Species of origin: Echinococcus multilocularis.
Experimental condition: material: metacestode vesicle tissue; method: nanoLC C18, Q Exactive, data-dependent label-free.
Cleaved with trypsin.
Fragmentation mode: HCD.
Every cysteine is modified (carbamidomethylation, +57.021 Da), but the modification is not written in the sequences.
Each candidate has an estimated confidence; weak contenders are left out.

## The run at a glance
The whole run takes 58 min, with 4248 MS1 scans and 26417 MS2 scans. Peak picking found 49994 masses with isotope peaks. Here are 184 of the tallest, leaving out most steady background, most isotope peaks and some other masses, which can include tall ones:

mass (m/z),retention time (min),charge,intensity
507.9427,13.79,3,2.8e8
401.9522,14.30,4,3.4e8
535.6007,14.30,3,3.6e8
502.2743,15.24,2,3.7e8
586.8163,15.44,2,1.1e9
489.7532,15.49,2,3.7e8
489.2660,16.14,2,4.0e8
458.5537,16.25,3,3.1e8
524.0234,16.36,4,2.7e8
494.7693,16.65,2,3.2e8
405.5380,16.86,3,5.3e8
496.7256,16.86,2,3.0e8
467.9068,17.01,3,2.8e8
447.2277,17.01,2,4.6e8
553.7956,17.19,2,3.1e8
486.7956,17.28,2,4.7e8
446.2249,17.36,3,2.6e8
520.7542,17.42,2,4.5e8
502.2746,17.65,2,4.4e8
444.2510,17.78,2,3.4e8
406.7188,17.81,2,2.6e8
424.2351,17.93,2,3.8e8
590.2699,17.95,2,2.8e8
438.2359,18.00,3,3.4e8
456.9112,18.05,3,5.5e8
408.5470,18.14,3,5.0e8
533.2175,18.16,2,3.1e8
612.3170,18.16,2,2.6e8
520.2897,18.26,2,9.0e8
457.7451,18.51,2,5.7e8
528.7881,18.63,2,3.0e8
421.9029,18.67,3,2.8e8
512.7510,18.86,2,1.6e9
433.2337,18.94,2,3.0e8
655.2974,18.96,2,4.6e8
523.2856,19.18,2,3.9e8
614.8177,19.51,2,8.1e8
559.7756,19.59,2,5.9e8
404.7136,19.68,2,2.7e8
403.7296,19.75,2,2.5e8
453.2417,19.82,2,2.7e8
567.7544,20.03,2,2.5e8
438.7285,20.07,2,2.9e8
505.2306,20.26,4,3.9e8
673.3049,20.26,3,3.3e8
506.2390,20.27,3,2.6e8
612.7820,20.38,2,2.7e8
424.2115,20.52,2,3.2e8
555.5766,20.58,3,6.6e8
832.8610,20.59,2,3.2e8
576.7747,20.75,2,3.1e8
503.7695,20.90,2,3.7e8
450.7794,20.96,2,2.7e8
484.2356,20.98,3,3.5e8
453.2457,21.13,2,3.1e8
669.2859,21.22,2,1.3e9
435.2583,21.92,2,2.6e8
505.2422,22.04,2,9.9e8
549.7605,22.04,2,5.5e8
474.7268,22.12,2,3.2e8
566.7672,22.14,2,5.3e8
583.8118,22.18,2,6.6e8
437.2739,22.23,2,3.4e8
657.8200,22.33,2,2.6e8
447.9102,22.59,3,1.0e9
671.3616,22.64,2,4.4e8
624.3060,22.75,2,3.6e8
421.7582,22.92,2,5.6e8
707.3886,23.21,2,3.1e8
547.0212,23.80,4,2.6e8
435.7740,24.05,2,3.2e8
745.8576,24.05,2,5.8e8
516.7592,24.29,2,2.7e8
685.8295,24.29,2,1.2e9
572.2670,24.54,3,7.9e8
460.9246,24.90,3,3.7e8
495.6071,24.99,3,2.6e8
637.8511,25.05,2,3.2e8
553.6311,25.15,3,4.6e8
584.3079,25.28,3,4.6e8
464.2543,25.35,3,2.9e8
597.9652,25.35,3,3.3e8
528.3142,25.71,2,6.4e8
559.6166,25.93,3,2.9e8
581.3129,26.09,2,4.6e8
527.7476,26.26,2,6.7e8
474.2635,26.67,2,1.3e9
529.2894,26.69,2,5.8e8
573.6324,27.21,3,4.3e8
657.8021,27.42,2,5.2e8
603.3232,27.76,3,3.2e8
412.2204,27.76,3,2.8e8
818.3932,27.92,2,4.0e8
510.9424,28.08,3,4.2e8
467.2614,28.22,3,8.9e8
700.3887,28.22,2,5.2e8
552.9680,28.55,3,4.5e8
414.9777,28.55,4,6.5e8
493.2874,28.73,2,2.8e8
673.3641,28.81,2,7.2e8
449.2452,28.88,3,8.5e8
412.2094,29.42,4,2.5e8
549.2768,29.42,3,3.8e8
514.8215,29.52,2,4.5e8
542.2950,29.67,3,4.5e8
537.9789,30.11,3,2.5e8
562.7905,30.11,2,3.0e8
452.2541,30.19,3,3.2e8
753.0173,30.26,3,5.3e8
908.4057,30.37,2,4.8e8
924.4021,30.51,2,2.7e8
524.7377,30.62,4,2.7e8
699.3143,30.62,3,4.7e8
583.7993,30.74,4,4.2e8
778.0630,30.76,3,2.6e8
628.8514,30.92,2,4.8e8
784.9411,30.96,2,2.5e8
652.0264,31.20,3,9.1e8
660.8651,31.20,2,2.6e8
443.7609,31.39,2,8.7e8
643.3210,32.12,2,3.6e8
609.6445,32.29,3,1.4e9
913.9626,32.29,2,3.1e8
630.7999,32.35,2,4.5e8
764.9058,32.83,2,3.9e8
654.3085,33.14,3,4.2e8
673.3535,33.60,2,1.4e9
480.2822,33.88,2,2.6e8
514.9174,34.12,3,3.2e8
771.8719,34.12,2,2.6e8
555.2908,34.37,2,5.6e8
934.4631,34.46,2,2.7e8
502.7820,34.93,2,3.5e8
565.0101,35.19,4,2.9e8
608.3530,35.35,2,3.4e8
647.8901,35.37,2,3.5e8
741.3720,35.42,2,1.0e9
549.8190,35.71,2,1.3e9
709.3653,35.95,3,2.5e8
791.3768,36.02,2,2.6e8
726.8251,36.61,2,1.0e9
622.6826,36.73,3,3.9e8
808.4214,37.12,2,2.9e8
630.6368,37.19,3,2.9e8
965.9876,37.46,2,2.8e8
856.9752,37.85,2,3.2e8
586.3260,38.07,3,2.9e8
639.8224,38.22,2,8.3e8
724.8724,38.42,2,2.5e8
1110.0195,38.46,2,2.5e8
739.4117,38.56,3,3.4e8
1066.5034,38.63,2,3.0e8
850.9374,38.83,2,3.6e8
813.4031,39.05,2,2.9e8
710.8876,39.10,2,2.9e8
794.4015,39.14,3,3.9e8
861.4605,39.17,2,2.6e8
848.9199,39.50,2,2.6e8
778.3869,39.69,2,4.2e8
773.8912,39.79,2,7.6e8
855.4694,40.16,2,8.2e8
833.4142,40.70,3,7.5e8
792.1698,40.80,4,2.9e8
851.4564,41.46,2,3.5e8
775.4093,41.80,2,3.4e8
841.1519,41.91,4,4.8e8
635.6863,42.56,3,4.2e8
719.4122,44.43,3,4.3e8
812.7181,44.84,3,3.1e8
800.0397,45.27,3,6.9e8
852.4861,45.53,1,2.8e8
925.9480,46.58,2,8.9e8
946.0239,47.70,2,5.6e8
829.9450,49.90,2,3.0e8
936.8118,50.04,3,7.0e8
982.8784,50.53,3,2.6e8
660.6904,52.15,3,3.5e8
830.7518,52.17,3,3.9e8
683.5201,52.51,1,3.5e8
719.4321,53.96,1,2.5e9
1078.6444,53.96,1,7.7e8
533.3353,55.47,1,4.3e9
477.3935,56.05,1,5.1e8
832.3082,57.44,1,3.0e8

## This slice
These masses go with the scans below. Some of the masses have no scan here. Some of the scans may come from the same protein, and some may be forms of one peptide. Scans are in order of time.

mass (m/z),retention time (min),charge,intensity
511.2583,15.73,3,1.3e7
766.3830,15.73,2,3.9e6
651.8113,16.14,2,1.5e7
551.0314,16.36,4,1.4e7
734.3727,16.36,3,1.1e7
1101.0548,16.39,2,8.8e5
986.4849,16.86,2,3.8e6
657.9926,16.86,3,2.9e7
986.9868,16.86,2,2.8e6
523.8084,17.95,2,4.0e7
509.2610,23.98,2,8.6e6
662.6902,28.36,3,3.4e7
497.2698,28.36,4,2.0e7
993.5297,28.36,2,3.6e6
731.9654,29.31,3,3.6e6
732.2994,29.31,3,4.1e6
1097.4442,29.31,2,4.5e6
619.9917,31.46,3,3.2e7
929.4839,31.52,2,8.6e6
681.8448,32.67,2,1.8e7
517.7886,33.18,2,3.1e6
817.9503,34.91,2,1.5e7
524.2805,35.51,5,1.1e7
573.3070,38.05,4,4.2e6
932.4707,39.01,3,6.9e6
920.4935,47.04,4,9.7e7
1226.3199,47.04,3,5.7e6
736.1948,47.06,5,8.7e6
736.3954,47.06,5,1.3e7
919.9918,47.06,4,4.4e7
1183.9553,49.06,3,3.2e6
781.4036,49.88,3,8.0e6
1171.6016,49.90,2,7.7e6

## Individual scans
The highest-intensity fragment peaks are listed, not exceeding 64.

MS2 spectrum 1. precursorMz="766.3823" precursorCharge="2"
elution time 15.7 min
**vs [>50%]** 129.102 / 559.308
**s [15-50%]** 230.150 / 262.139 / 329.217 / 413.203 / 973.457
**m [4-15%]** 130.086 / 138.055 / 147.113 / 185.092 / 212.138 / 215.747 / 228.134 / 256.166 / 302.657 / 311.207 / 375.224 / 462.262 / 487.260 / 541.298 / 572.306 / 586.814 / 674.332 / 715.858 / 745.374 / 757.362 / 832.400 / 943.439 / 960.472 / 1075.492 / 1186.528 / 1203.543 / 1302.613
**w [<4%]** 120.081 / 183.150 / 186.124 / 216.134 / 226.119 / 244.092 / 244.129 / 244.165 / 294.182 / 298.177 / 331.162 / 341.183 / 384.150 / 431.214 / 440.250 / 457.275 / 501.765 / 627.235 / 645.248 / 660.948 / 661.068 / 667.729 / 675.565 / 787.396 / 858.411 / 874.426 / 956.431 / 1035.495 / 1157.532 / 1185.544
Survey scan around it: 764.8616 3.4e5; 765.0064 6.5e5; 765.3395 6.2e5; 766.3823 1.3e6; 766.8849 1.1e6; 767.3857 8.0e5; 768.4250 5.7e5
Annotation: 129.102 y1-H2O+, 130.086 y1-NH3+, 147.113 y1+, 185.092 internal PS, 212.138 b2-H2O+, 228.134 internal VQ, 230.150 b2+, 244.092 internal QD, 244.129 y2-H2O+, 262.139 y2+, 298.177 internal PSI, 311.207 b3-H2O+, 329.217 b3+, 375.224 y3+, 413.203 internal DPSI, 440.250 b4-NH3+, 457.275 b4+, 462.262 y4+, 541.298 y5-H2O+, 559.308 y5+, 572.306 b5+, 674.332 y6+, 715.858 y13++, 745.374 y7+, 787.396 b7+, 832.400 y8+, 943.439 y9-NH3+, 956.431 b9-NH3+, 960.472 y9+, 973.457 b9+, 1075.492 y10+, 1157.532 b11+, 1185.544 y11-H2O+, 1186.528 y11-NH3+, 1203.543 y11+, 1302.613 y12+
Leading candidate: TKVQDQSADPSIDK (firm, 99%)

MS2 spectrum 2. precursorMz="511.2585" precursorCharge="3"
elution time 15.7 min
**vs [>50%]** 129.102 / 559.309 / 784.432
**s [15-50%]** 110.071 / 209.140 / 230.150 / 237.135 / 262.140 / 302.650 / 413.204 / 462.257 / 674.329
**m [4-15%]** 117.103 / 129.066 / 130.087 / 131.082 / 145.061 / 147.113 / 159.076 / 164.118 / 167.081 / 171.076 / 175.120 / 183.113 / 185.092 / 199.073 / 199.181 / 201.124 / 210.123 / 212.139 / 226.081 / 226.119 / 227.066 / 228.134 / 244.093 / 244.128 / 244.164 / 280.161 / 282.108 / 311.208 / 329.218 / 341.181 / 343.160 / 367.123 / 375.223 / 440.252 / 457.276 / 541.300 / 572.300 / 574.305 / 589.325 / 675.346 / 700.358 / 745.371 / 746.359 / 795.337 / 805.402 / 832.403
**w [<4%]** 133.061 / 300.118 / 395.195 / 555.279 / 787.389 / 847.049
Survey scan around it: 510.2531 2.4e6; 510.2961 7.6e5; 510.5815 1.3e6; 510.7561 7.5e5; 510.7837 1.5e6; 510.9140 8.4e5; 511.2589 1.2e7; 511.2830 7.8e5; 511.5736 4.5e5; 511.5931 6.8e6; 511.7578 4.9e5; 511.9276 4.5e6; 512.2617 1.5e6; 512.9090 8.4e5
The same neutral mass as scan 1, at another charge and at about the same time. Recurring here: that scan's y1+, y2+, y3+, y4+, y5+, y6+, y7+ and y8+.
Annotation: 129.102 y1-H2O+, 130.087 y1-NH3+, 147.113 y1+, 212.139 b2-H2O+, 230.150 b2+, 244.128 y2-H2O+, 262.140 y2+, 280.161 y5++, 282.108 internal DPS-H2O, 300.118 internal DPS, 311.208 b3-H2O+, 329.218 b3+, 343.160 internal VQD, 375.223 y3+, 413.204 internal DPSI, 440.252 b4-NH3+, 457.276 b4+, 462.257 y4+, 541.300 y5-H2O+, 555.279 b5-NH3+, 559.309 y5+, 572.300 b5+, 674.329 y6+, 700.358 b6+, 745.371 y7+, 787.389 b7+, 832.403 y8+
Leading candidate: TKVQDQSADPSIDK (firm, 99%)

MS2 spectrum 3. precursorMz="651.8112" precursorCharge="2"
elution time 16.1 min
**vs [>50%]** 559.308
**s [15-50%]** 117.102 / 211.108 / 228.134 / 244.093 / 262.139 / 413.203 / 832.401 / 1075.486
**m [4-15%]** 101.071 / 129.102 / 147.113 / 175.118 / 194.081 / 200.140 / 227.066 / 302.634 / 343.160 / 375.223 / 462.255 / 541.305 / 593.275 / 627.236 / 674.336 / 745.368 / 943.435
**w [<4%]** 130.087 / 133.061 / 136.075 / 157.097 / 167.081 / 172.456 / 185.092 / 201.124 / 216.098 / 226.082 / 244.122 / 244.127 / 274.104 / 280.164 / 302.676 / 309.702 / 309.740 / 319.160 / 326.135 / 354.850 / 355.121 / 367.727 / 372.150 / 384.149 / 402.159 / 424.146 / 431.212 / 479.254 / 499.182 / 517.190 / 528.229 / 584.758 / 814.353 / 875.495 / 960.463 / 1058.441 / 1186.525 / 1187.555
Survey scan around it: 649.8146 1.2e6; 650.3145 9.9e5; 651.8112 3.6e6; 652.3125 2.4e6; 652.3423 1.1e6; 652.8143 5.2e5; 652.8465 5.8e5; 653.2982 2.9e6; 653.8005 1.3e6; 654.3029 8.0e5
Relative to scan 1, this peptide measures about 229.14 Da lighter. Shared peaks include that scan's y3+, y4+, y5+, y6+, y7+, y8+, y9+ and y10+. Shifted by that mass: scan 1's b4+ to 228.134 (b2+ here), b5+ to 343.160 (b3+ here).
Annotation: 101.071 imm. Q, 129.102 y1-H2O+, 130.087 y1-NH3+, 147.113 y1+, 157.097 internal PS-CO, 167.081 internal PS-H2O, 185.092 internal PS, 200.140 a2+, 201.124 internal SI, 211.108 b2-NH3+, 216.098 internal QS, 228.134 b2+, 244.093 internal QD, 244.127 y2-H2O+, 262.139 y2+, 274.104 internal SAD, 326.135 b3-NH3+, 343.160 b3+, 372.150 internal QDQ, 375.223 y3+, 402.159 internal DQSA, 413.203 internal DPSI, 462.255 y4+, 559.308 y5+, 593.275 y11-H2O++, 674.336 y6+, 745.368 y7+, 832.401 y8+, 943.435 y9-NH3+, 960.463 y9+, 1075.486 y10+, 1186.525 y11-NH3+
Leading candidate: VQDQSADPSIDK (firm, 99%)

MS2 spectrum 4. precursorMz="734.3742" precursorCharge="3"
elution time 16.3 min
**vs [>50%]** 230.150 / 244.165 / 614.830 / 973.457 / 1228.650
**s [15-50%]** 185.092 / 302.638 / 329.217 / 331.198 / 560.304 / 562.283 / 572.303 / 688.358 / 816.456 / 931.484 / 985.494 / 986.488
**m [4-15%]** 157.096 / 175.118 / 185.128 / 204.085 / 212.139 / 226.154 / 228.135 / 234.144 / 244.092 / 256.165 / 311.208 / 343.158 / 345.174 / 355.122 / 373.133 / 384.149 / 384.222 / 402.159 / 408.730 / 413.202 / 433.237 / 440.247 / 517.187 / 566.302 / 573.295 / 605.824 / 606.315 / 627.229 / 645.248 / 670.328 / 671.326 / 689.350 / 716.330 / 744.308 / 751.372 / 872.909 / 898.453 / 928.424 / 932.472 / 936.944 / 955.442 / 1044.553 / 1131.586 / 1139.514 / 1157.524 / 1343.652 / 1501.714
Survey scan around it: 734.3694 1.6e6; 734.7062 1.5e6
Relative to scan 2, the neutral mass is about 669.35 Da heavier. The peaks in common include scan 2's b2+, b3+ and b5+. Moved by the same mass: that scan's y1+ to 816.456 (y8+ here), y2+ to 931.484 (y9+ here), y3+ to 1044.553 (y10+ here), y4+ to 1131.586 (y11+ here), y5+ to 1228.650 (y12+ here).
Annotation: 157.096 y3-H2O++, 185.092 internal PS, 212.139 b2-H2O+, 226.154 y2-H2O+, 228.135 y5-H2O++, 230.150 b2+, 244.092 internal QD, 244.165 y2+, 311.208 b3-H2O+, 329.217 b3+, 331.198 y3+, 343.158 internal VQD, 384.222 y4-H2O+, 402.159 internal DQSA, 408.730 y8++, 413.202 internal DPSI, 440.247 b4-NH3+, 560.304 y6+, 566.302 y11++, 572.303 b5+, 605.824 y12-H2O++, 606.315 y12-NH3++, 614.830 y12++, 671.326 y7-NH3+, 688.358 y7+, 751.372 y15++, 816.456 y8+, 872.909 y17++, 928.424 y18-NH3++, 931.484 y9+, 936.944 y18++, 955.442 b9-H2O+, 973.457 b9+, 986.488 y19++, 1044.553 y10+, 1131.586 y11+, 1139.514 b11-H2O+, 1157.524 b11+, 1228.650 y12+
Leading candidate: TKVQDQSADPSIDKQSAASPK (firm, 99%)

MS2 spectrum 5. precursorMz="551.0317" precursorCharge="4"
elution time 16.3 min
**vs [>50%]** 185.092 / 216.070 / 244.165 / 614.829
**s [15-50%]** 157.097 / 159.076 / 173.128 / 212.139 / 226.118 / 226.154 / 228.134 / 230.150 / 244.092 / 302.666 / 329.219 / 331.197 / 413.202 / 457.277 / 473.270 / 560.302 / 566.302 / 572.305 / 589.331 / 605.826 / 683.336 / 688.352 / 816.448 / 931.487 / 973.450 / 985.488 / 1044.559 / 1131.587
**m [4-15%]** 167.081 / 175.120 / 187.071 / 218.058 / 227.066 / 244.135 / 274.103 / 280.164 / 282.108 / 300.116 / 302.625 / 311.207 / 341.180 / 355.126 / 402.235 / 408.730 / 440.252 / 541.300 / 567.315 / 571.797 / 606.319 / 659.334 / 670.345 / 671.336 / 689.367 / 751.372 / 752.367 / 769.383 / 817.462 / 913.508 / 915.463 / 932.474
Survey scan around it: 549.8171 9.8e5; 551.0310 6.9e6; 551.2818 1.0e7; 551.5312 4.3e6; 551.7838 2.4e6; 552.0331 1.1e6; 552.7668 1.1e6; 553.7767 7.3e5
Same neutral mass as scan 4, in a different charge state and at about the same time. Recurring here: that scan's y8+, y8++, y9+, y10+, y11+, y11++, y12++ and y15++.
Annotation: 157.097 y3-H2O++, 159.076 internal SA, 167.081 internal PS-H2O, 185.092 internal PS, 187.071 internal AD, 212.139 b2-H2O+, 226.154 y2-H2O+, 228.134 y5-H2O++, 230.150 b2+, 244.092 internal QD, 244.165 y2+, 274.103 internal SAD, 282.108 internal DPS-H2O, 300.116 internal DPS, 311.207 b3-H2O+, 329.219 b3+, 331.197 y3+, 402.235 y4+, 408.730 y8++, 413.202 internal DPSI, 440.252 b4-NH3+, 457.277 b4+, 473.270 y5+, 541.300 internal PSIDK, 560.302 y6+, 566.302 y11++, 572.305 b5+, 605.826 y12-H2O++, 606.319 y12-NH3++, 614.829 y12++, 670.345 y7-H2O+, 671.336 y7-NH3+, 683.336 b6-NH3+, 688.352 y7+, 751.372 y15++, 769.383 b7-H2O+, 816.448 y8+, 931.487 y9+, 973.450 b9+, 1044.559 y10+, 1131.587 y11+
Leading candidate: TKVQDQSADPSIDKQSAASPK (firm, 99%)

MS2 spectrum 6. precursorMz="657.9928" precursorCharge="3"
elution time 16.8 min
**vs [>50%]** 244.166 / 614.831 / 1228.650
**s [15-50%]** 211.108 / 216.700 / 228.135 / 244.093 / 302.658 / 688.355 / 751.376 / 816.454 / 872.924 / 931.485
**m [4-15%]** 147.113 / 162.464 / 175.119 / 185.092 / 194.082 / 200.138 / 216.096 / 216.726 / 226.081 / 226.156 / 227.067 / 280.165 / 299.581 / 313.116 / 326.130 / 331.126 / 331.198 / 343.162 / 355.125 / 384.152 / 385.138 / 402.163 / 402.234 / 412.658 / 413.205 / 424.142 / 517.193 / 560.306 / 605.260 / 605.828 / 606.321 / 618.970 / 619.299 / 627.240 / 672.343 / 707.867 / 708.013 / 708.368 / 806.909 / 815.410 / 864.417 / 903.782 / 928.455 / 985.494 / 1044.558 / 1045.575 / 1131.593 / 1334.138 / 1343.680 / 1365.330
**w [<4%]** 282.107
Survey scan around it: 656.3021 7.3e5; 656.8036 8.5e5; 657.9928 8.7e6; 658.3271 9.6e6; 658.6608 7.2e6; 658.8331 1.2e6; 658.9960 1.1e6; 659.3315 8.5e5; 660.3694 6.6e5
Compared with scan 5, the neutral mass is about 229.14 Da lighter. Recurring here: scan 5's y6+, y7+, y8+, y9+, y10+, y11+, y12++ and y15++. Moved by the same mass: scan 5's b4+ to 228.135 (b2+ here), b5+ to 343.162 (b3+ here).
Annotation: 147.113 y1+, 185.092 internal PS, 200.138 a2+, 211.108 b2-NH3+, 216.096 internal QS, 226.156 y2-H2O+, 228.135 b2+, 244.093 internal QD, 244.166 y2+, 313.116 internal DQS-H2O, 326.130 b3-NH3+, 331.126 internal DQS, 331.198 y3+, 343.162 b3+, 402.163 internal DQSA, 402.234 y4+, 413.205 internal DPSI, 560.306 y6+, 605.828 y12-H2O++, 606.321 y12-NH3++, 614.831 y12++, 672.343 y13++, 688.355 y7+, 707.867 y14++, 708.368 y14++ isotope, 751.376 y15++, 815.410 y16++, 816.454 y8+, 864.417 y17-NH3++, 872.924 y17++, 931.485 y9+, 1044.558 y10+, 1131.593 y11+, 1228.650 y12+, 1343.680 y13+
Leading candidate: VQDQSADPSIDKQSAASPK (firm, 99%)

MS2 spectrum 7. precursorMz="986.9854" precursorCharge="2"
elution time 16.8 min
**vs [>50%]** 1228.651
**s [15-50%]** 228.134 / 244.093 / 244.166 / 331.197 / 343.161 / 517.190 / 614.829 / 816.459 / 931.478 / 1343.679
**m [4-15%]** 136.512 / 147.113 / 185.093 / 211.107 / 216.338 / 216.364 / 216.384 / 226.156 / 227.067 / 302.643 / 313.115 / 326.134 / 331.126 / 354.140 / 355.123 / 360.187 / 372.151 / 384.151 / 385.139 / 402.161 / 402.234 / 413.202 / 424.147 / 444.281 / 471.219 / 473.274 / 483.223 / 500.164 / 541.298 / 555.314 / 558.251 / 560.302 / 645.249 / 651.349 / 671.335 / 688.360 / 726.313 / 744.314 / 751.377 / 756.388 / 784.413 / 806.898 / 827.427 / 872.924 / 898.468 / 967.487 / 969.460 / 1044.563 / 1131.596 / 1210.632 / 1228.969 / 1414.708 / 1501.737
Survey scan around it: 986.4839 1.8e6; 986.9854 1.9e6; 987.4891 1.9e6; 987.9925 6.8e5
Annotation: 147.113 y1+, 185.093 internal PS, 211.107 b2-NH3+, 226.156 y2-H2O+, 228.134 b2+, 244.093 internal QD, 244.166 y2+, 313.115 internal DQS-H2O, 326.134 b3-NH3+, 331.126 internal DQS, 331.197 y3+, 343.161 b3+, 372.151 internal QDQ, 402.161 internal DQSA, 402.234 y4+, 413.202 internal DPSI, 471.219 b4+, 473.274 y5+, 541.298 internal PSIDK, 558.251 b5+, 560.302 y6+, 614.829 y12++, 671.335 y7-NH3+, 688.360 y7+, 726.313 b7-H2O+, 744.314 b7+, 751.377 y15++, 806.898 y16-NH3++, 816.459 y8+, 872.924 y17++, 931.478 y9+, 1044.563 y10+, 1131.596 y11+, 1210.632 y12-H2O+, 1228.651 y12+, 1343.679 y13+, 1414.708 y14+, 1501.737 y15+
Leading candidate: VQDQSADPSIDKQSAASPK isolated at M+1 (firm, 99%)

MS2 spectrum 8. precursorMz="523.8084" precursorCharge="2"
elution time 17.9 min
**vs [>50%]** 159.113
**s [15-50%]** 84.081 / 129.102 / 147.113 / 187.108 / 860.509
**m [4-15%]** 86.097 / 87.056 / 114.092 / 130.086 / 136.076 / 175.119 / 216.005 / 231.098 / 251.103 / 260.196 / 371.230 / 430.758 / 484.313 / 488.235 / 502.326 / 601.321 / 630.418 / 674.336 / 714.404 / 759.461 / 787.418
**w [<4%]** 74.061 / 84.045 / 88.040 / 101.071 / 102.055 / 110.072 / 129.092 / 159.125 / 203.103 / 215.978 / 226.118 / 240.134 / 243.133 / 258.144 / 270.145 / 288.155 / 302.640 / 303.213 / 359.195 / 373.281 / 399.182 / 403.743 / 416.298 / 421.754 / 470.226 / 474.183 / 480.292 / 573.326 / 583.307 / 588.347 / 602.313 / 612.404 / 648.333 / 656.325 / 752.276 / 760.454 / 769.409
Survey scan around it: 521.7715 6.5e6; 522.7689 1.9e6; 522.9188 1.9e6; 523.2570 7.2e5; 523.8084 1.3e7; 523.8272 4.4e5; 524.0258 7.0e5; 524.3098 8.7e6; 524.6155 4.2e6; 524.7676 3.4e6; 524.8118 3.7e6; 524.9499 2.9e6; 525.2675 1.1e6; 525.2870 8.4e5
Annotation: 74.061 imm. T, 84.045 imm. E-H2O, 84.081 imm. K-NH3, 86.097 imm. L/I, 102.055 imm. E, 129.102 y1-H2O+, 130.086 y1-NH3+, 147.113 y1+, 159.113 a2+, 187.108 b2+, 203.103 internal TE-CO, 231.098 internal TE, 240.134 internal EK-H2O, 243.133 internal EI, 258.144 internal EK, 260.196 y2+, 270.145 b3-H2O+, 288.155 b3+, 359.195 internal TEK, 371.230 y6-H2O++, 373.281 y3+, 421.754 y7-H2O++, 430.758 y7++, 480.292 y8++, 484.313 y4-H2O+, 488.235 internal TEKE, 502.326 y4+, 612.404 y5-H2O+, 630.418 y5+, 656.325 b6-H2O+, 674.336 b6+, 759.461 y6+, 769.409 b7-H2O+, 787.418 b7+, 860.509 y7+
Leading candidate: SVTEKEILK (firm, 99%)

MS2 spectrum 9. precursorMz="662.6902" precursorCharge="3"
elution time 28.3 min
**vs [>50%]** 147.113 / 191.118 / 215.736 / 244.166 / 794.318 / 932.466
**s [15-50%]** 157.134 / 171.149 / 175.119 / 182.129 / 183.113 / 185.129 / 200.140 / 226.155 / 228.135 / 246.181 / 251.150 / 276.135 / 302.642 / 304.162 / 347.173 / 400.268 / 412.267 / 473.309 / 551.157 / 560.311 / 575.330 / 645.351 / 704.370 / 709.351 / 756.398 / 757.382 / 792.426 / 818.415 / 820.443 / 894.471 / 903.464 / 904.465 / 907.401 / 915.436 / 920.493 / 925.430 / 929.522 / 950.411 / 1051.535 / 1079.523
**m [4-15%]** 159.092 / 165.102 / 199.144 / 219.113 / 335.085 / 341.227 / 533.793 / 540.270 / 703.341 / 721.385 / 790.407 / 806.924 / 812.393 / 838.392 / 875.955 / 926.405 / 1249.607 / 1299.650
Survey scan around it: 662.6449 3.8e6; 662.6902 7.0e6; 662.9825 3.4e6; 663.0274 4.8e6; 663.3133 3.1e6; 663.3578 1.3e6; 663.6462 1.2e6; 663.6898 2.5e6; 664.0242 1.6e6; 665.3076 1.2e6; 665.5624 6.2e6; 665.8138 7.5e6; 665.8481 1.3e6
Annotation: 147.113 y1+, 165.102 b3-H2O++, 182.129 b2-H2O+, 183.113 b2-NH3+, 200.140 b2+, 246.181 y2+, 347.173 internal AFQ, 473.309 y4+, 533.793 b9++, 756.398 y13++, 757.382 b13++, 792.426 y7+, 806.924 b14++, 903.464 y8-NH3+, 920.493 y8+, 929.522 b8+, 1299.650 y11+
Leading candidate: KAFQVLQNHQFGDVQVK (firm, 99%)

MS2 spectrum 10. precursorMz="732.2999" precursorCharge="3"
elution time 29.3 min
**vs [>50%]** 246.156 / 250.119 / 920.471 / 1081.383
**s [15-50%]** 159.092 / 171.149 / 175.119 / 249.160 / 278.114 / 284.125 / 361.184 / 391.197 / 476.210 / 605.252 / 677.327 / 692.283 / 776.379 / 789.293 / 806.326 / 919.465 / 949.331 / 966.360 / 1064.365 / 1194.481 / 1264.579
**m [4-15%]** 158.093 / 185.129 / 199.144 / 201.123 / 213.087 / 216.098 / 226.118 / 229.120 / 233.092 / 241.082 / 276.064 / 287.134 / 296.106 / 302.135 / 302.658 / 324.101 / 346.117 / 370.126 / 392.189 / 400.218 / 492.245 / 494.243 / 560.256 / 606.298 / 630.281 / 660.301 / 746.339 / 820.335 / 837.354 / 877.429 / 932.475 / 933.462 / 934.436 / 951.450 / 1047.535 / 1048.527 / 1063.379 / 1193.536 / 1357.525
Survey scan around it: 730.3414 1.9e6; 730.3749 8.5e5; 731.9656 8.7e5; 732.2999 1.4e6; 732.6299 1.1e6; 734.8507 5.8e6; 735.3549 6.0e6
Annotation: 158.093 y1-NH3+, 175.119 y1+, 201.123 internal ID-CO, 216.098 internal TN, 229.120 internal ID, 246.156 y2+, 250.119 a2+, 276.064 internal DC, 278.114 b2+, 287.134 internal TNA, 296.106 internal CY-CO, 324.101 internal CY, 346.117 internal NAC, 361.184 y3+, 391.197 b3+, 400.218 internal LTNA, 476.210 y4+, 492.245 b4+, 605.252 y5+, 660.301 b6-NH3+, 677.327 b6+, 692.283 y6+, 789.293 y7-NH3+, 806.326 y7+, 820.335 b7-NH3+, 837.354 b7+, 949.331 y8-NH3+, 966.360 y8+, 1063.379 y9-H2O+, 1064.365 y9-NH3+, 1081.383 y9+, 1357.525 y11+
Leading candidate: NYLTNACYIDCNSEDDAR isolated at M+1 (firm, 99%)

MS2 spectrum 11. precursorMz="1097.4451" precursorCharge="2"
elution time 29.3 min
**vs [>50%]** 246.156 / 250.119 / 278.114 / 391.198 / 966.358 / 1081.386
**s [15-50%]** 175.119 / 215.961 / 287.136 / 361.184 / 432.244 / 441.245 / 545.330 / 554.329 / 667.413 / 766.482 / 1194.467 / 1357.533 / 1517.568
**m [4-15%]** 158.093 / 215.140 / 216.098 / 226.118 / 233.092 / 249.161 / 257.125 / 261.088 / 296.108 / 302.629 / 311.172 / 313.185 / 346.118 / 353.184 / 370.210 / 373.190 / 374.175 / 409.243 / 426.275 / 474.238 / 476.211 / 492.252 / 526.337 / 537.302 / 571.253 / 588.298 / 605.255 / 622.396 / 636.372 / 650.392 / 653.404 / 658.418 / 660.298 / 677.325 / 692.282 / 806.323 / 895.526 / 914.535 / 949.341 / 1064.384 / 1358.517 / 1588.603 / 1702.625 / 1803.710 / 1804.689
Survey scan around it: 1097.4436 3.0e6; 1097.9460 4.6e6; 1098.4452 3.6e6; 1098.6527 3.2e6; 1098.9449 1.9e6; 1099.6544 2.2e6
Annotation: 158.093 y1-NH3+, 175.119 y1+, 215.140 internal LT, 216.098 internal TN, 246.156 y2+, 250.119 a2+, 261.088 b2-NH3+, 278.114 b2+, 287.136 internal TNA, 346.118 internal NAC, 361.184 y3+, 373.190 b3-H2O+, 374.175 b3-NH3+, 391.198 b3+, 474.238 b4-H2O+, 476.211 y4+, 492.252 b4+, 605.255 y5+, 660.298 b6-NH3+, 677.325 b6+, 692.282 y6+, 806.323 y7+, 949.341 y8-NH3+, 966.358 y8+, 1081.386 y9+, 1194.467 y10+, 1357.533 y11+, 1517.568 y12+, 1588.603 y13+, 1702.625 y14+, 1803.710 y15+
Leading candidate: NYLTNACYIDCNSEDDAR (firm, 99%)

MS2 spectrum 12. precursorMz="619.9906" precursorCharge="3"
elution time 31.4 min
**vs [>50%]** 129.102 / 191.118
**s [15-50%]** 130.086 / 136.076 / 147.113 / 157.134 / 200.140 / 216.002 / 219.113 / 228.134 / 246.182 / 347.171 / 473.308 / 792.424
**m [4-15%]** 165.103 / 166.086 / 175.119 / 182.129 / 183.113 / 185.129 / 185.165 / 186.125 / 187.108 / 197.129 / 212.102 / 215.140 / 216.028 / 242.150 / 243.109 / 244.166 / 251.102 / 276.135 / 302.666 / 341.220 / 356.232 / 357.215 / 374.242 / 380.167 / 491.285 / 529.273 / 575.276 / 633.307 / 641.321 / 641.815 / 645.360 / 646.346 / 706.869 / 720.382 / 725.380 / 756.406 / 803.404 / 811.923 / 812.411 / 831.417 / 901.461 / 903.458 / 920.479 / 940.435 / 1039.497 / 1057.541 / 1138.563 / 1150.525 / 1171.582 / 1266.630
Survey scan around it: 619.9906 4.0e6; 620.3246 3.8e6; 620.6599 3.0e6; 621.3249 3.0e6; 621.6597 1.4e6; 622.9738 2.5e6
Compared with scan 9, this peptide measures about 128.10 Da lighter. Recurring here: scan 9's y1+, y2+, y4+, y7+, y8+ and y13++.
Annotation: 129.102 y1-H2O+, 130.086 y1-NH3+, 147.113 y1+, 191.118 a2+, 200.140 internal QV-CO, 219.113 b2+, 228.134 internal QV, 242.150 internal LQ, 243.109 internal QN, 246.182 y2+, 276.135 internal FQ, 341.220 internal QVL, 347.171 b3+, 356.232 y3-H2O+, 357.215 y3-NH3+, 374.242 y3+, 380.167 internal QNH, 473.308 y4+, 529.273 y9++, 641.321 y11-H2O++, 641.815 y11-NH3++, 645.360 y6+, 706.869 y12++, 756.406 y13++, 792.424 y7+, 811.923 y14-NH3++, 903.458 y8-NH3+, 920.479 y8+, 1057.541 y9+, 1171.582 y10+
Leading candidate: AFQVLQNHQFGDVQVK (firm, 99%)

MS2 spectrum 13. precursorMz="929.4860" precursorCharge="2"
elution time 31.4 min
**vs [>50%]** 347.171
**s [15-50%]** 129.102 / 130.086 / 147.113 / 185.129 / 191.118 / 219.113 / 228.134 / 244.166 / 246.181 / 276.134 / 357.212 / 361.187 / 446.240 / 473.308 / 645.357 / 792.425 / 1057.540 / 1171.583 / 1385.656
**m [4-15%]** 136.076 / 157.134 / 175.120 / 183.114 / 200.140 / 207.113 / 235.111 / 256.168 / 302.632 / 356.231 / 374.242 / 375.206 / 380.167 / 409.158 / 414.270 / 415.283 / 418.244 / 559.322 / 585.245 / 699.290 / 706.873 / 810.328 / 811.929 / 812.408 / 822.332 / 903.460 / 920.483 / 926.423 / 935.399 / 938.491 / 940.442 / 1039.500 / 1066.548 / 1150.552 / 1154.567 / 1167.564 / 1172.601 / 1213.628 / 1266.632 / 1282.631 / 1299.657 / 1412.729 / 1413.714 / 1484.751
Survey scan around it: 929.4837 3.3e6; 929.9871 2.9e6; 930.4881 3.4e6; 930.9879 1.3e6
Same neutral mass as scan 12, in a different charge state and at about the same time. The peaks in common include scan 12's y3+, y4+, y6+, y7+, y8+, y9+, y10+ and y12++.
Annotation: 129.102 y1-H2O+, 130.086 y1-NH3+, 147.113 y1+, 191.118 a2+, 200.140 internal QV-CO, 219.113 b2+, 228.134 internal QV, 246.181 y2+, 276.134 internal FQ, 347.171 b3+, 356.231 y3-H2O+, 357.212 y3-NH3+, 374.242 y3+, 380.167 internal QNH, 418.244 a4+, 446.240 b4+, 473.308 y4+, 559.322 b5+, 645.357 y6+, 706.873 y12++, 792.425 y7+, 811.929 y14-NH3++, 903.460 y8-NH3+, 920.483 y8+, 938.491 b8+, 1057.540 y9+, 1066.548 b9+, 1154.567 y10-NH3+, 1171.583 y10+, 1213.628 b10+, 1282.631 y11-NH3+, 1299.657 y11+, 1385.656 b12+, 1412.729 y12+
Leading candidate: AFQVLQNHQFGDVQVK (firm, 99%)

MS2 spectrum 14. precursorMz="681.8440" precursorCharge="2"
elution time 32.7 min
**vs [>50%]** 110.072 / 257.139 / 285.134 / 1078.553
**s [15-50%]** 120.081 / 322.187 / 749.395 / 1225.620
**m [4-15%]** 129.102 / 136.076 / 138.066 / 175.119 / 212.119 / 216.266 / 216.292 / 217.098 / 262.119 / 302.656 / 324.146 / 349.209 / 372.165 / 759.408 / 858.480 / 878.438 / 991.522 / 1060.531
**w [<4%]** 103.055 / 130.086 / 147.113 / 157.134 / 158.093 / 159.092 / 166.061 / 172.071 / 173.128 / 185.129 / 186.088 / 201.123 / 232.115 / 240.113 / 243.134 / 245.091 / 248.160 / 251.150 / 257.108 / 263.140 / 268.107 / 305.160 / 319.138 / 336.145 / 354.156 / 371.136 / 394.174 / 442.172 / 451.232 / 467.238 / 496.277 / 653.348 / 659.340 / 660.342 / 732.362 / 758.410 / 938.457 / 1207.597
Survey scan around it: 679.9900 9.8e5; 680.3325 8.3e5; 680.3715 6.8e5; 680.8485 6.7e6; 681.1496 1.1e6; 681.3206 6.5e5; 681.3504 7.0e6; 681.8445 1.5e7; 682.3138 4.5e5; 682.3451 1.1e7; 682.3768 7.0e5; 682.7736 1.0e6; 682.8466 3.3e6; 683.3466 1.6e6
Annotation: 120.081 imm. F, 129.102 y1-H2O+, 130.086 y1-NH3+, 136.076 imm. Y, 147.113 y1+, 245.091 b2-NH3+, 248.160 y2+, 262.119 b2+, 319.138 b3+, 349.209 y3+, 496.277 y4+, 659.340 y5+, 660.342 y5+ isotope, 758.410 y6+, 759.408 y6+ isotope
Leading candidate: FNGN[+0.9840]AVVYFTTK isolated at M+1 (fair, 80%)

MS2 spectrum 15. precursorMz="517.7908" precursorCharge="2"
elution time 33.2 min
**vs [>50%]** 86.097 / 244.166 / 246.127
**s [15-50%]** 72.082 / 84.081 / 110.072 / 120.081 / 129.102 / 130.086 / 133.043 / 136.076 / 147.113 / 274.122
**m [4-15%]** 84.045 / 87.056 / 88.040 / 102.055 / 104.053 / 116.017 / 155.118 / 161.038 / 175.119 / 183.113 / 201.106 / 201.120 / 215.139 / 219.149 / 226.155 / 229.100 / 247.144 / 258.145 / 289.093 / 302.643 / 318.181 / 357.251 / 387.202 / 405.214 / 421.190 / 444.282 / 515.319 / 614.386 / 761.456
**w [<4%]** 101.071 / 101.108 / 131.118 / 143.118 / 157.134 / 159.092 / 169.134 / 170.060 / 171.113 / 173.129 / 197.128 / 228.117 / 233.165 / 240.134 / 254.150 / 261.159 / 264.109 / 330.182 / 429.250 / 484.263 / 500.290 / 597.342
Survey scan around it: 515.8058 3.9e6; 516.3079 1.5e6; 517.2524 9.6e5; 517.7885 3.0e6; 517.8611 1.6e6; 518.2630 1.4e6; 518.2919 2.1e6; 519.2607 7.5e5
Annotation: 72.082 imm. V, 84.081 imm. K-NH3, 86.097 imm. L/I, 101.108 imm. K, 120.081 imm. F, 129.102 y1-H2O+, 130.086 y1-NH3+, 133.043 a1+, 143.118 internal VA-CO, 147.113 y1+, 171.113 internal VA, 219.149 internal FV-CO, 226.155 y2-H2O+, 233.165 internal LF-CO, 240.134 internal VAS-H2O, 244.166 y2+, 246.127 a2+, 247.144 internal FV, 258.145 internal VAS, 261.159 internal LF, 274.122 b2+, 318.181 internal FVA, 357.251 y3+, 405.214 internal FVAS, 421.190 b3+, 444.282 y4+, 515.319 y5+, 614.386 y6+, 761.456 y7+
Leading candidate: CLFVASLPK (firm, 99%)

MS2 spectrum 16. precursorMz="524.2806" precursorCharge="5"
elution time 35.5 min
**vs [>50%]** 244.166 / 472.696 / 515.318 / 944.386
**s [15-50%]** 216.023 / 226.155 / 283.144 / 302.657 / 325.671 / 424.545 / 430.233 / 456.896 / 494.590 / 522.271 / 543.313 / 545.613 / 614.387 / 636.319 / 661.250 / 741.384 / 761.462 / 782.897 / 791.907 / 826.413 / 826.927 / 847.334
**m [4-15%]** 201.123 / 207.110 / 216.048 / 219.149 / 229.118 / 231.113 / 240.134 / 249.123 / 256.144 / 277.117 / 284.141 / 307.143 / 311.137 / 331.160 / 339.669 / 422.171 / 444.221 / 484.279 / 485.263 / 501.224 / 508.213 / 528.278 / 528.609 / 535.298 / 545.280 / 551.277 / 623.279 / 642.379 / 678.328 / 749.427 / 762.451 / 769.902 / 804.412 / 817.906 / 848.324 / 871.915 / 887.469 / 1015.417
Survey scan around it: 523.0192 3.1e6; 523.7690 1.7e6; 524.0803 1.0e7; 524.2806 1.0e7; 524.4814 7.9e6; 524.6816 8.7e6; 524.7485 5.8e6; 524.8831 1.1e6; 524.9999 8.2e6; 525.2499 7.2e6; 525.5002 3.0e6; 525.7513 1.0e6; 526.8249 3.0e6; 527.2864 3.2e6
Annotation: 201.123 internal SL, 226.155 y2-H2O+, 244.166 y2+, 331.160 b6-NH3++, 339.669 b6++, 424.545 b12+++, 444.221 b4+, 456.896 b13+++, 494.590 b14+++, 515.318 y5+, 528.278 b15+++, 528.609 b15+++ isotope, 614.387 y6+, 636.319 b12++, 678.328 b6+, 741.384 b14++, 761.462 y7+, 782.897 b15-H2O++, 791.907 b15++, 871.915 b16++
Leading candidate: SNKNPHPGRPDAPLTCLFVASLPK isolated at M+1 (good, 90%)

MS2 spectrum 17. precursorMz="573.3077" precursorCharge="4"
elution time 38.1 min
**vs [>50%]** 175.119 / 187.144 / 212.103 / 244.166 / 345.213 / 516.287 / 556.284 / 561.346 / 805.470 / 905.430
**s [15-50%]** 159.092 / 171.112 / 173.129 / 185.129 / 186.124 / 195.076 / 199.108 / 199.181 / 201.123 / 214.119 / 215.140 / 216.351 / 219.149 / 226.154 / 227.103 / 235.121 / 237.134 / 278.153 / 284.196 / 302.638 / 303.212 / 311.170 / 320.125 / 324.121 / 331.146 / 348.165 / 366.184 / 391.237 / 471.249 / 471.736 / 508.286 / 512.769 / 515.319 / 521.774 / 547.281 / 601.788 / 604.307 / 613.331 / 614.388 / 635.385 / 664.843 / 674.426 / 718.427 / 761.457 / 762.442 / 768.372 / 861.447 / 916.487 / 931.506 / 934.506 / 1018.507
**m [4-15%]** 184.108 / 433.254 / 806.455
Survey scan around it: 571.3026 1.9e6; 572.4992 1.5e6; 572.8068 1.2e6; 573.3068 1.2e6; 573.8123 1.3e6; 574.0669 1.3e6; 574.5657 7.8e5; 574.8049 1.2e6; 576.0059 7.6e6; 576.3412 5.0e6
Annotation: 184.108 a2+, 195.076 b2-NH3+, 212.103 b2+, 226.154 y2-H2O+, 244.166 y2+, 471.736 b9++, 515.319 y5+, 614.388 y6+, 761.457 y7+
Leading candidate: NPHPGRPDAPLTCLFVASLPK isolated at M+3 (good, 90%)

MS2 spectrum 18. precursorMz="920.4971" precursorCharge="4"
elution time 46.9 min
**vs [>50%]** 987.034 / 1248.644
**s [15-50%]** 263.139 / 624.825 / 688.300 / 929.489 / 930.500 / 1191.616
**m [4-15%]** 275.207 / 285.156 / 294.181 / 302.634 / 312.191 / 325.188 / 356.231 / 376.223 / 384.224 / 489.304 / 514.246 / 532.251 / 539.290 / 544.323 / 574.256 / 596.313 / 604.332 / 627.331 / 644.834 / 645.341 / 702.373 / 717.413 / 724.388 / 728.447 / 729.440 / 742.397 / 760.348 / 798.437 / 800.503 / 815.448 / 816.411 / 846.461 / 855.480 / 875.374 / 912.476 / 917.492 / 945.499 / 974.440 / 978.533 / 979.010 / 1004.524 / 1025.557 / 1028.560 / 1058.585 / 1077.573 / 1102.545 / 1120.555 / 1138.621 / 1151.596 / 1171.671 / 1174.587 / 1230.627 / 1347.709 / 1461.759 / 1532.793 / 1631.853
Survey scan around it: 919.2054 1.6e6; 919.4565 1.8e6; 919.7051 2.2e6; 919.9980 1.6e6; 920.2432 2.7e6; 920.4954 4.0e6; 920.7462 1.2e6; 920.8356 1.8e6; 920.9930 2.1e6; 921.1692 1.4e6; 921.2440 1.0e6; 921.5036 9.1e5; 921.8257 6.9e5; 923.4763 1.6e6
Annotation: 263.139 b2+, 275.207 y2+, 285.156 internal VAN, 294.181 internal PIT-H2O, 312.191 internal PIT, 325.188 internal NPI, 376.223 b3+, 384.224 internal VANV, 489.304 y4+, 539.290 b9++, 596.313 b10++, 604.332 y5+, 624.825 y11++, 644.834 b11++, 645.341 b11++ isotope, 688.300 internal PQSNFN, 717.413 y6+, 846.461 y7+, 917.492 y8+, 930.500 b8+, 1004.524 y9+, 1077.573 b9+, 1151.596 y10+, 1174.587 b10-NH3+, 1191.616 b10+, 1230.627 y11-H2O+, 1248.644 y11+, 1347.709 y12+, 1461.759 y13+, 1532.793 y14+, 1631.853 b14+
Leading candidate: VYLKPQSNFNPITETSLIVANVPFSAEIDDVKK isolated at M+2 (firm, 99%)

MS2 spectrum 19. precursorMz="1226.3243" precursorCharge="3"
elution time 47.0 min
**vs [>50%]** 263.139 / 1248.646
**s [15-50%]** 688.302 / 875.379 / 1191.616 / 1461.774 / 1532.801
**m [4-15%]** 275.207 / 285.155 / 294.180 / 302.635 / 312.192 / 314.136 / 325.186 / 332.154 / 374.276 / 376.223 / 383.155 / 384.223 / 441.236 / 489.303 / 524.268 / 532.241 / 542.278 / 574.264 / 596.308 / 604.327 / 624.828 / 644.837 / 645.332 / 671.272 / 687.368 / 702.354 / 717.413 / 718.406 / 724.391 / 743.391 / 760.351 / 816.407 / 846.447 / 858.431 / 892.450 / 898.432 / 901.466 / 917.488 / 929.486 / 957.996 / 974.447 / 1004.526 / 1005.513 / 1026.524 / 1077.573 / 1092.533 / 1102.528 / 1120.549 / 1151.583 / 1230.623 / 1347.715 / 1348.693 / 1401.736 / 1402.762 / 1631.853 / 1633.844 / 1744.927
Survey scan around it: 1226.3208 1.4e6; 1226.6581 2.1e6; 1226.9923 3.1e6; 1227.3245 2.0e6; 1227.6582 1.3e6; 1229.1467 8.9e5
Annotation: 263.139 b2+, 275.207 y2+, 285.155 internal VAN, 294.180 internal PIT-H2O, 312.192 internal PIT, 325.186 internal NPI, 374.276 y3+, 376.223 b3+, 384.223 internal VANV, 441.236 internal PITE, 489.303 y4+, 532.241 internal PFSAE, 542.278 internal PITET, 574.264 internal PQSNF, 596.308 b10++, 604.327 y5+, 624.828 y11++, 644.837 b11++, 688.302 internal PQSNFN, 717.413 y6+, 743.391 b13-NH3++, 858.431 b15-NH3++, 901.466 b16-H2O++, 917.488 y8+, 957.996 b17-H2O++, 1004.526 y9+, 1077.573 b9+, 1151.583 y10+, 1191.616 b10+, 1248.646 y11+, 1347.715 y12+, 1532.801 y14+, 1631.853 b14+
Leading candidate: VYLKPQSNFNPITETSLIVANVPFSAEIDDVKK (firm, 99%)

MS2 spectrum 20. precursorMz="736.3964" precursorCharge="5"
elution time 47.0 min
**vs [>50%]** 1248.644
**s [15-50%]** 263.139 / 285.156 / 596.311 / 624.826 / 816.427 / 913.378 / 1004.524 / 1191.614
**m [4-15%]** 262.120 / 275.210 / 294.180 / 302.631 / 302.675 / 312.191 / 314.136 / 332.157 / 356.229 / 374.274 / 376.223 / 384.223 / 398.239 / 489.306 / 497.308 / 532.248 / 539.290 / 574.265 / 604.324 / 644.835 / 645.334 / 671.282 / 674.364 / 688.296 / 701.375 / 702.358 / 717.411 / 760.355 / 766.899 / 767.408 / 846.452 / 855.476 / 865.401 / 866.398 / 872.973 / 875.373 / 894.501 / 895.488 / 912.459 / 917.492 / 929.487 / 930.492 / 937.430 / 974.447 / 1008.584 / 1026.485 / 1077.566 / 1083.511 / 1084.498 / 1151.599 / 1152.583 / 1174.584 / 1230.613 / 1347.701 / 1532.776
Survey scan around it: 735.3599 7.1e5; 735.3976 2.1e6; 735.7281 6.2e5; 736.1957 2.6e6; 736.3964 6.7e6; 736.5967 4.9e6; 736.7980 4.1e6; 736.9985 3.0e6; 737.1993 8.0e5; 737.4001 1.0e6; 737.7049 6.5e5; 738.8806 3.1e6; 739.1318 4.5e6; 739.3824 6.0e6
Annotation: 262.120 internal NF, 263.139 b2+, 275.210 y2+, 285.156 internal VAN, 294.180 internal PIT-H2O, 312.191 internal PIT, 332.157 internal PFS, 374.274 y3+, 376.223 b3+, 384.223 internal VANV, 398.239 internal IVAN, 489.306 y4+, 539.290 b9++, 574.265 internal PQSNF, 596.311 b10++, 604.324 y5+, 624.826 y11++, 644.835 b11++, 645.334 b11++ isotope, 674.364 y12++, 701.375 b12++, 717.411 y6+, 766.899 y14++, 816.427 b14++, 846.452 y7+, 872.973 y16++, 917.492 y8+, 930.492 b8+, 1004.524 y9+, 1077.566 b9+, 1151.599 y10+, 1174.584 b10-NH3+, 1191.614 b10+, 1230.613 y11-H2O+, 1248.644 y11+, 1347.701 y12+, 1532.776 y14+
Leading candidate: VYLKPQSNFNPITETSLIVANVPFSAEIDDVKK isolated at M+1 (firm, 99%)

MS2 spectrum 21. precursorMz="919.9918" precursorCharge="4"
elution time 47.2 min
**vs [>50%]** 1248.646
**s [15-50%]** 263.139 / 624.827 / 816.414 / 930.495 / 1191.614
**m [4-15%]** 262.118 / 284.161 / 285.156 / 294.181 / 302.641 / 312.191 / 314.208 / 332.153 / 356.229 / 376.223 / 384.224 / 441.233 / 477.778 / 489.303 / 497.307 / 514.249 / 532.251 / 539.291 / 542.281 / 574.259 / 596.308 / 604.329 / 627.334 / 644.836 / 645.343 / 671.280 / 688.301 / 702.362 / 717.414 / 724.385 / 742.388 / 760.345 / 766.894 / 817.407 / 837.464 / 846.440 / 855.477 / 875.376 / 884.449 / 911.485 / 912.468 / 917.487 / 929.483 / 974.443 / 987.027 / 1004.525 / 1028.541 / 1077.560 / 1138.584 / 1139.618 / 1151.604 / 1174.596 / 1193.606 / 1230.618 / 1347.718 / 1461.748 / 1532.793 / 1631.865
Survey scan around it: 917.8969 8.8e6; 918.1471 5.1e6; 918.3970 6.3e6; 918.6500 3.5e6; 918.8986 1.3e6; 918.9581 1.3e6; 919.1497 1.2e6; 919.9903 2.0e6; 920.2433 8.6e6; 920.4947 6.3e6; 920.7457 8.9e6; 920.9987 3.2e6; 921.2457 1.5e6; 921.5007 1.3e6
Same neutral mass as scan 19, in a different charge state and at about the same time. Shared peaks include scan 19's y6+, y8+, y9+, y10+, y11+, y11++, y12+ and y14+.
Annotation: 262.118 internal NF, 263.139 b2+, 285.156 internal VAN, 294.181 internal PIT-H2O, 312.191 internal PIT, 314.208 internal SLI, 376.223 b3+, 384.224 internal VANV, 441.233 internal PITE, 489.303 y4+, 539.291 b9++, 542.281 internal PITET, 574.259 internal PQSNF, 596.308 b10++, 604.329 y5+, 624.827 y11++, 644.836 b11++, 688.301 internal PQSNFN, 717.414 y6+, 766.894 y14++, 816.414 b14++, 846.440 y7+, 917.487 y8+, 930.495 b8+, 1004.525 y9+, 1077.560 b9+, 1138.584 y21++, 1151.604 y10+, 1174.596 b10-NH3+, 1191.614 b10+, 1230.618 y11-H2O+, 1248.646 y11+, 1347.718 y12+, 1461.748 y13+, 1532.793 y14+, 1631.865 b14+
Leading candidate: VYLKPQSNFNPITETSLIVANVPFSAEIDDVKK (firm, 99%)

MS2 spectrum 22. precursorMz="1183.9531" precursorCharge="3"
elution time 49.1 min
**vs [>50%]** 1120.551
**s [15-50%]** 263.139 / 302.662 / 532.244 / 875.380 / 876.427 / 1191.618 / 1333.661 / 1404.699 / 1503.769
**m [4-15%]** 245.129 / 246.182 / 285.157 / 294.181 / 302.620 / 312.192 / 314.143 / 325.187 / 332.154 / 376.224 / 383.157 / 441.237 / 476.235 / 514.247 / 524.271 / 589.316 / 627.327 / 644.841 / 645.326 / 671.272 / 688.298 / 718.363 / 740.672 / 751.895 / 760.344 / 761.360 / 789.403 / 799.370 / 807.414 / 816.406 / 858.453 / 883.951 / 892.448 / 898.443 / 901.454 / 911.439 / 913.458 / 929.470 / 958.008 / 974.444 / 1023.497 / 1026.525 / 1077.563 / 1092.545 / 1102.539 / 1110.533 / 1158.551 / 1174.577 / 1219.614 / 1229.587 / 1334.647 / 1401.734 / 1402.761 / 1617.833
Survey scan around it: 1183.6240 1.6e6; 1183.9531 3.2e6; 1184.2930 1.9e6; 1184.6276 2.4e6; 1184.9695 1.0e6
Annotation: 245.129 b2-H2O+, 246.182 y2+, 263.139 b2+, 285.157 internal VAN, 294.181 internal PIT-H2O, 312.192 internal PIT, 325.187 internal NPI, 376.224 b3+, 441.237 internal PITE, 476.235 y4+, 589.316 y5+, 644.841 b11++, 645.326 internal PFSAEI, 718.363 y6+, 751.895 b13++, 789.403 y7+, 807.414 b14-H2O++, 876.427 y8+, 901.454 b16-H2O++, 958.008 b17-H2O++, 1023.497 y9+, 1077.563 b9+, 1102.539 y10-H2O+, 1120.551 y10+, 1174.577 b10-NH3+, 1191.618 b10+, 1219.614 y11+, 1333.661 y12+, 1401.734 b12+, 1404.699 y13+, 1503.769 y14+
Leading candidate: VYLKPQSNFNPITETSLIVANVPFSAEIDDVK isolated at M+1 (fair, 75%)

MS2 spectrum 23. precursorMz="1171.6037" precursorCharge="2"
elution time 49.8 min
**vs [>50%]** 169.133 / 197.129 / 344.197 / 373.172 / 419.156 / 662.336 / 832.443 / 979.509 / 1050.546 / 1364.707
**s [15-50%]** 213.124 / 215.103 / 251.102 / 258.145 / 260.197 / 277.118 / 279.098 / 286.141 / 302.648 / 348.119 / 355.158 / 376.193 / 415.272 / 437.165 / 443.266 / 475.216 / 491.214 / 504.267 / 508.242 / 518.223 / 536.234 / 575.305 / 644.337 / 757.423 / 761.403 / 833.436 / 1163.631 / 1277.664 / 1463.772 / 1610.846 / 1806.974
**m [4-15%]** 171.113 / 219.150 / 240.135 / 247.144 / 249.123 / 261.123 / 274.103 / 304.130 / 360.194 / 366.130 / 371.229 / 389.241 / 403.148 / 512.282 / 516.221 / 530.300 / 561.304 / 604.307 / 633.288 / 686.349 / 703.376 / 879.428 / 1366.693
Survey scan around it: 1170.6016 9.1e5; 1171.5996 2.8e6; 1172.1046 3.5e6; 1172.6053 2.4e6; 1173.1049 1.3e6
Annotation: 169.133 internal PV-CO, 171.113 internal AV, 197.129 internal PV, 215.103 internal VD, 219.150 internal VF-CO, 240.135 b3-H2O+, 247.144 internal VF, 251.102 internal DY-CO, 258.145 b3+, 260.197 y2+, 261.123 internal YP, 274.103 internal SAD, 279.098 internal DY, 286.141 internal AVD, 344.197 internal PVF, 355.158 b4-H2O+, 360.194 internal YPV, 371.229 y3-H2O+, 373.172 b4+, 389.241 y3+, 403.148 internal SADE, 443.266 internal PVFV, 475.216 internal VDYP, 504.267 y4+, 508.242 a5+, 518.223 b5-H2O+, 530.300 internal PVFVS, 536.234 b5+, 575.305 y5+, 633.288 b6+, 644.337 internal PVFVSN, 662.336 y6+, 761.403 y7+, 832.443 y8+, 879.428 b8+, 979.509 y9+, 1050.546 y10+, 1163.631 y11+, 1277.664 y12+, 1364.707 y13+, 1463.772 y14+, 1610.846 y15+, 1806.974 y17+
Leading candidate: SAVDYPVFVSNIAFAVSADELK (firm, 99%)

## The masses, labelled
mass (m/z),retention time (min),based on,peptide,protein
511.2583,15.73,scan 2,TKVQDQSADPSIDK,Nucleolin (A0A068Y5C6)
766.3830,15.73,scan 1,TKVQDQSADPSIDK,Nucleolin (A0A068Y5C6)
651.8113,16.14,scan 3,VQDQSADPSIDK,Nucleolin (A0A068Y5C6)
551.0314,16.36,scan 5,TKVQDQSADPSIDKQSAASPK,Nucleolin (A0A068Y5C6)
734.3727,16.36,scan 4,TKVQDQSADPSIDKQSAASPK,Nucleolin (A0A068Y5C6)
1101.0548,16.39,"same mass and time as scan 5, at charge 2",TKVQDQSADPSIDKQSAASPK,Nucleolin (A0A068Y5C6)
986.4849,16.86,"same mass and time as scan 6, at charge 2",VQDQSADPSIDKQSAASPK,Nucleolin (A0A068Y5C6)
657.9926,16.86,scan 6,VQDQSADPSIDKQSAASPK,Nucleolin (A0A068Y5C6)
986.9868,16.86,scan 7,VQDQSADPSIDKQSAASPK isolated at M+1,Nucleolin (A0A068Y5C6)
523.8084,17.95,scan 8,SVTEKEILK,Nucleolin (A0A068Y5C6)
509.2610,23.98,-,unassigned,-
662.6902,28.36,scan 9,KAFQVLQNHQFGDVQVK,Nucleolin (A0A068Y5C6)
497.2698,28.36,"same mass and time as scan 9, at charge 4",KAFQVLQNHQFGDVQVK,Nucleolin (A0A068Y5C6)
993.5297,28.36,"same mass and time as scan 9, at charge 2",KAFQVLQNHQFGDVQVK,Nucleolin (A0A068Y5C6)
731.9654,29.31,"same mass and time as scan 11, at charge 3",NYLTNACYIDCNSEDDAR,Nucleolin (A0A068Y5C6)
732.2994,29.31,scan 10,NYLTNACYIDCNSEDDAR isolated at M+1,Nucleolin (A0A068Y5C6)
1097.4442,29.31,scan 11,NYLTNACYIDCNSEDDAR,Nucleolin (A0A068Y5C6)
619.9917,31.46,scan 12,AFQVLQNHQFGDVQVK,Nucleolin (A0A068Y5C6)
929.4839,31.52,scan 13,AFQVLQNHQFGDVQVK,Nucleolin (A0A068Y5C6)
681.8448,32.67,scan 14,FNGN[+0.9840]AVVYFTTK isolated at M+1 (uncertain),"Nucleolin (A0A068Y5C6), if the peptide is right"
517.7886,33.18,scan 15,CLFVASLPK,Nucleolin (A0A068Y5C6)
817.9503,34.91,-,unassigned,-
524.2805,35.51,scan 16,SNKNPHPGRPDAPLTCLFVASLPK isolated at M+1,Nucleolin (A0A068Y5C6)
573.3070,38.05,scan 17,NPHPGRPDAPLTCLFVASLPK isolated at M+3,Nucleolin (A0A068Y5C6)
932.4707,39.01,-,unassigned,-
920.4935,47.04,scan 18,VYLKPQSNFNPITETSLIVANVPFSAEIDDVKK isolated at M+2,Nucleolin (A0A068Y5C6)
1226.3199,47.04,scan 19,VYLKPQSNFNPITETSLIVANVPFSAEIDDVKK,Nucleolin (A0A068Y5C6)
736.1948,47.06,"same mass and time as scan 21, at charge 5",VYLKPQSNFNPITETSLIVANVPFSAEIDDVKK,Nucleolin (A0A068Y5C6)
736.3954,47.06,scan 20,VYLKPQSNFNPITETSLIVANVPFSAEIDDVKK isolated at M+1,Nucleolin (A0A068Y5C6)
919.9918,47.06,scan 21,VYLKPQSNFNPITETSLIVANVPFSAEIDDVKK,Nucleolin (A0A068Y5C6)
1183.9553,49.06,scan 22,VYLKPQSNFNPITETSLIVANVPFSAEIDDVK isolated at M+1 (uncertain),"Nucleolin (A0A068Y5C6), if the peptide is right"
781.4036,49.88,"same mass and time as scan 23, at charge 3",SAVDYPVFVSNIAFAVSADELK,Nucleolin (A0A068Y5C6)
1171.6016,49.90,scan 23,SAVDYPVFVSNIAFAVSADELK,Nucleolin (A0A068Y5C6)

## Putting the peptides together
- Scans 1, 2, 3, 4, 5, 6, 7, 8, 9, 10, 11, 12, 13, 15, 16, 17, 18, 19, 20, 21 and 23: 13 peptides of Nucleolin (EmuJ_000462200, A0A068Y5C6). These scans cover residues 233-265, 283-350, 401-422 and 473-493 of its 634 residues. Scans 14 and 22 may belong here too.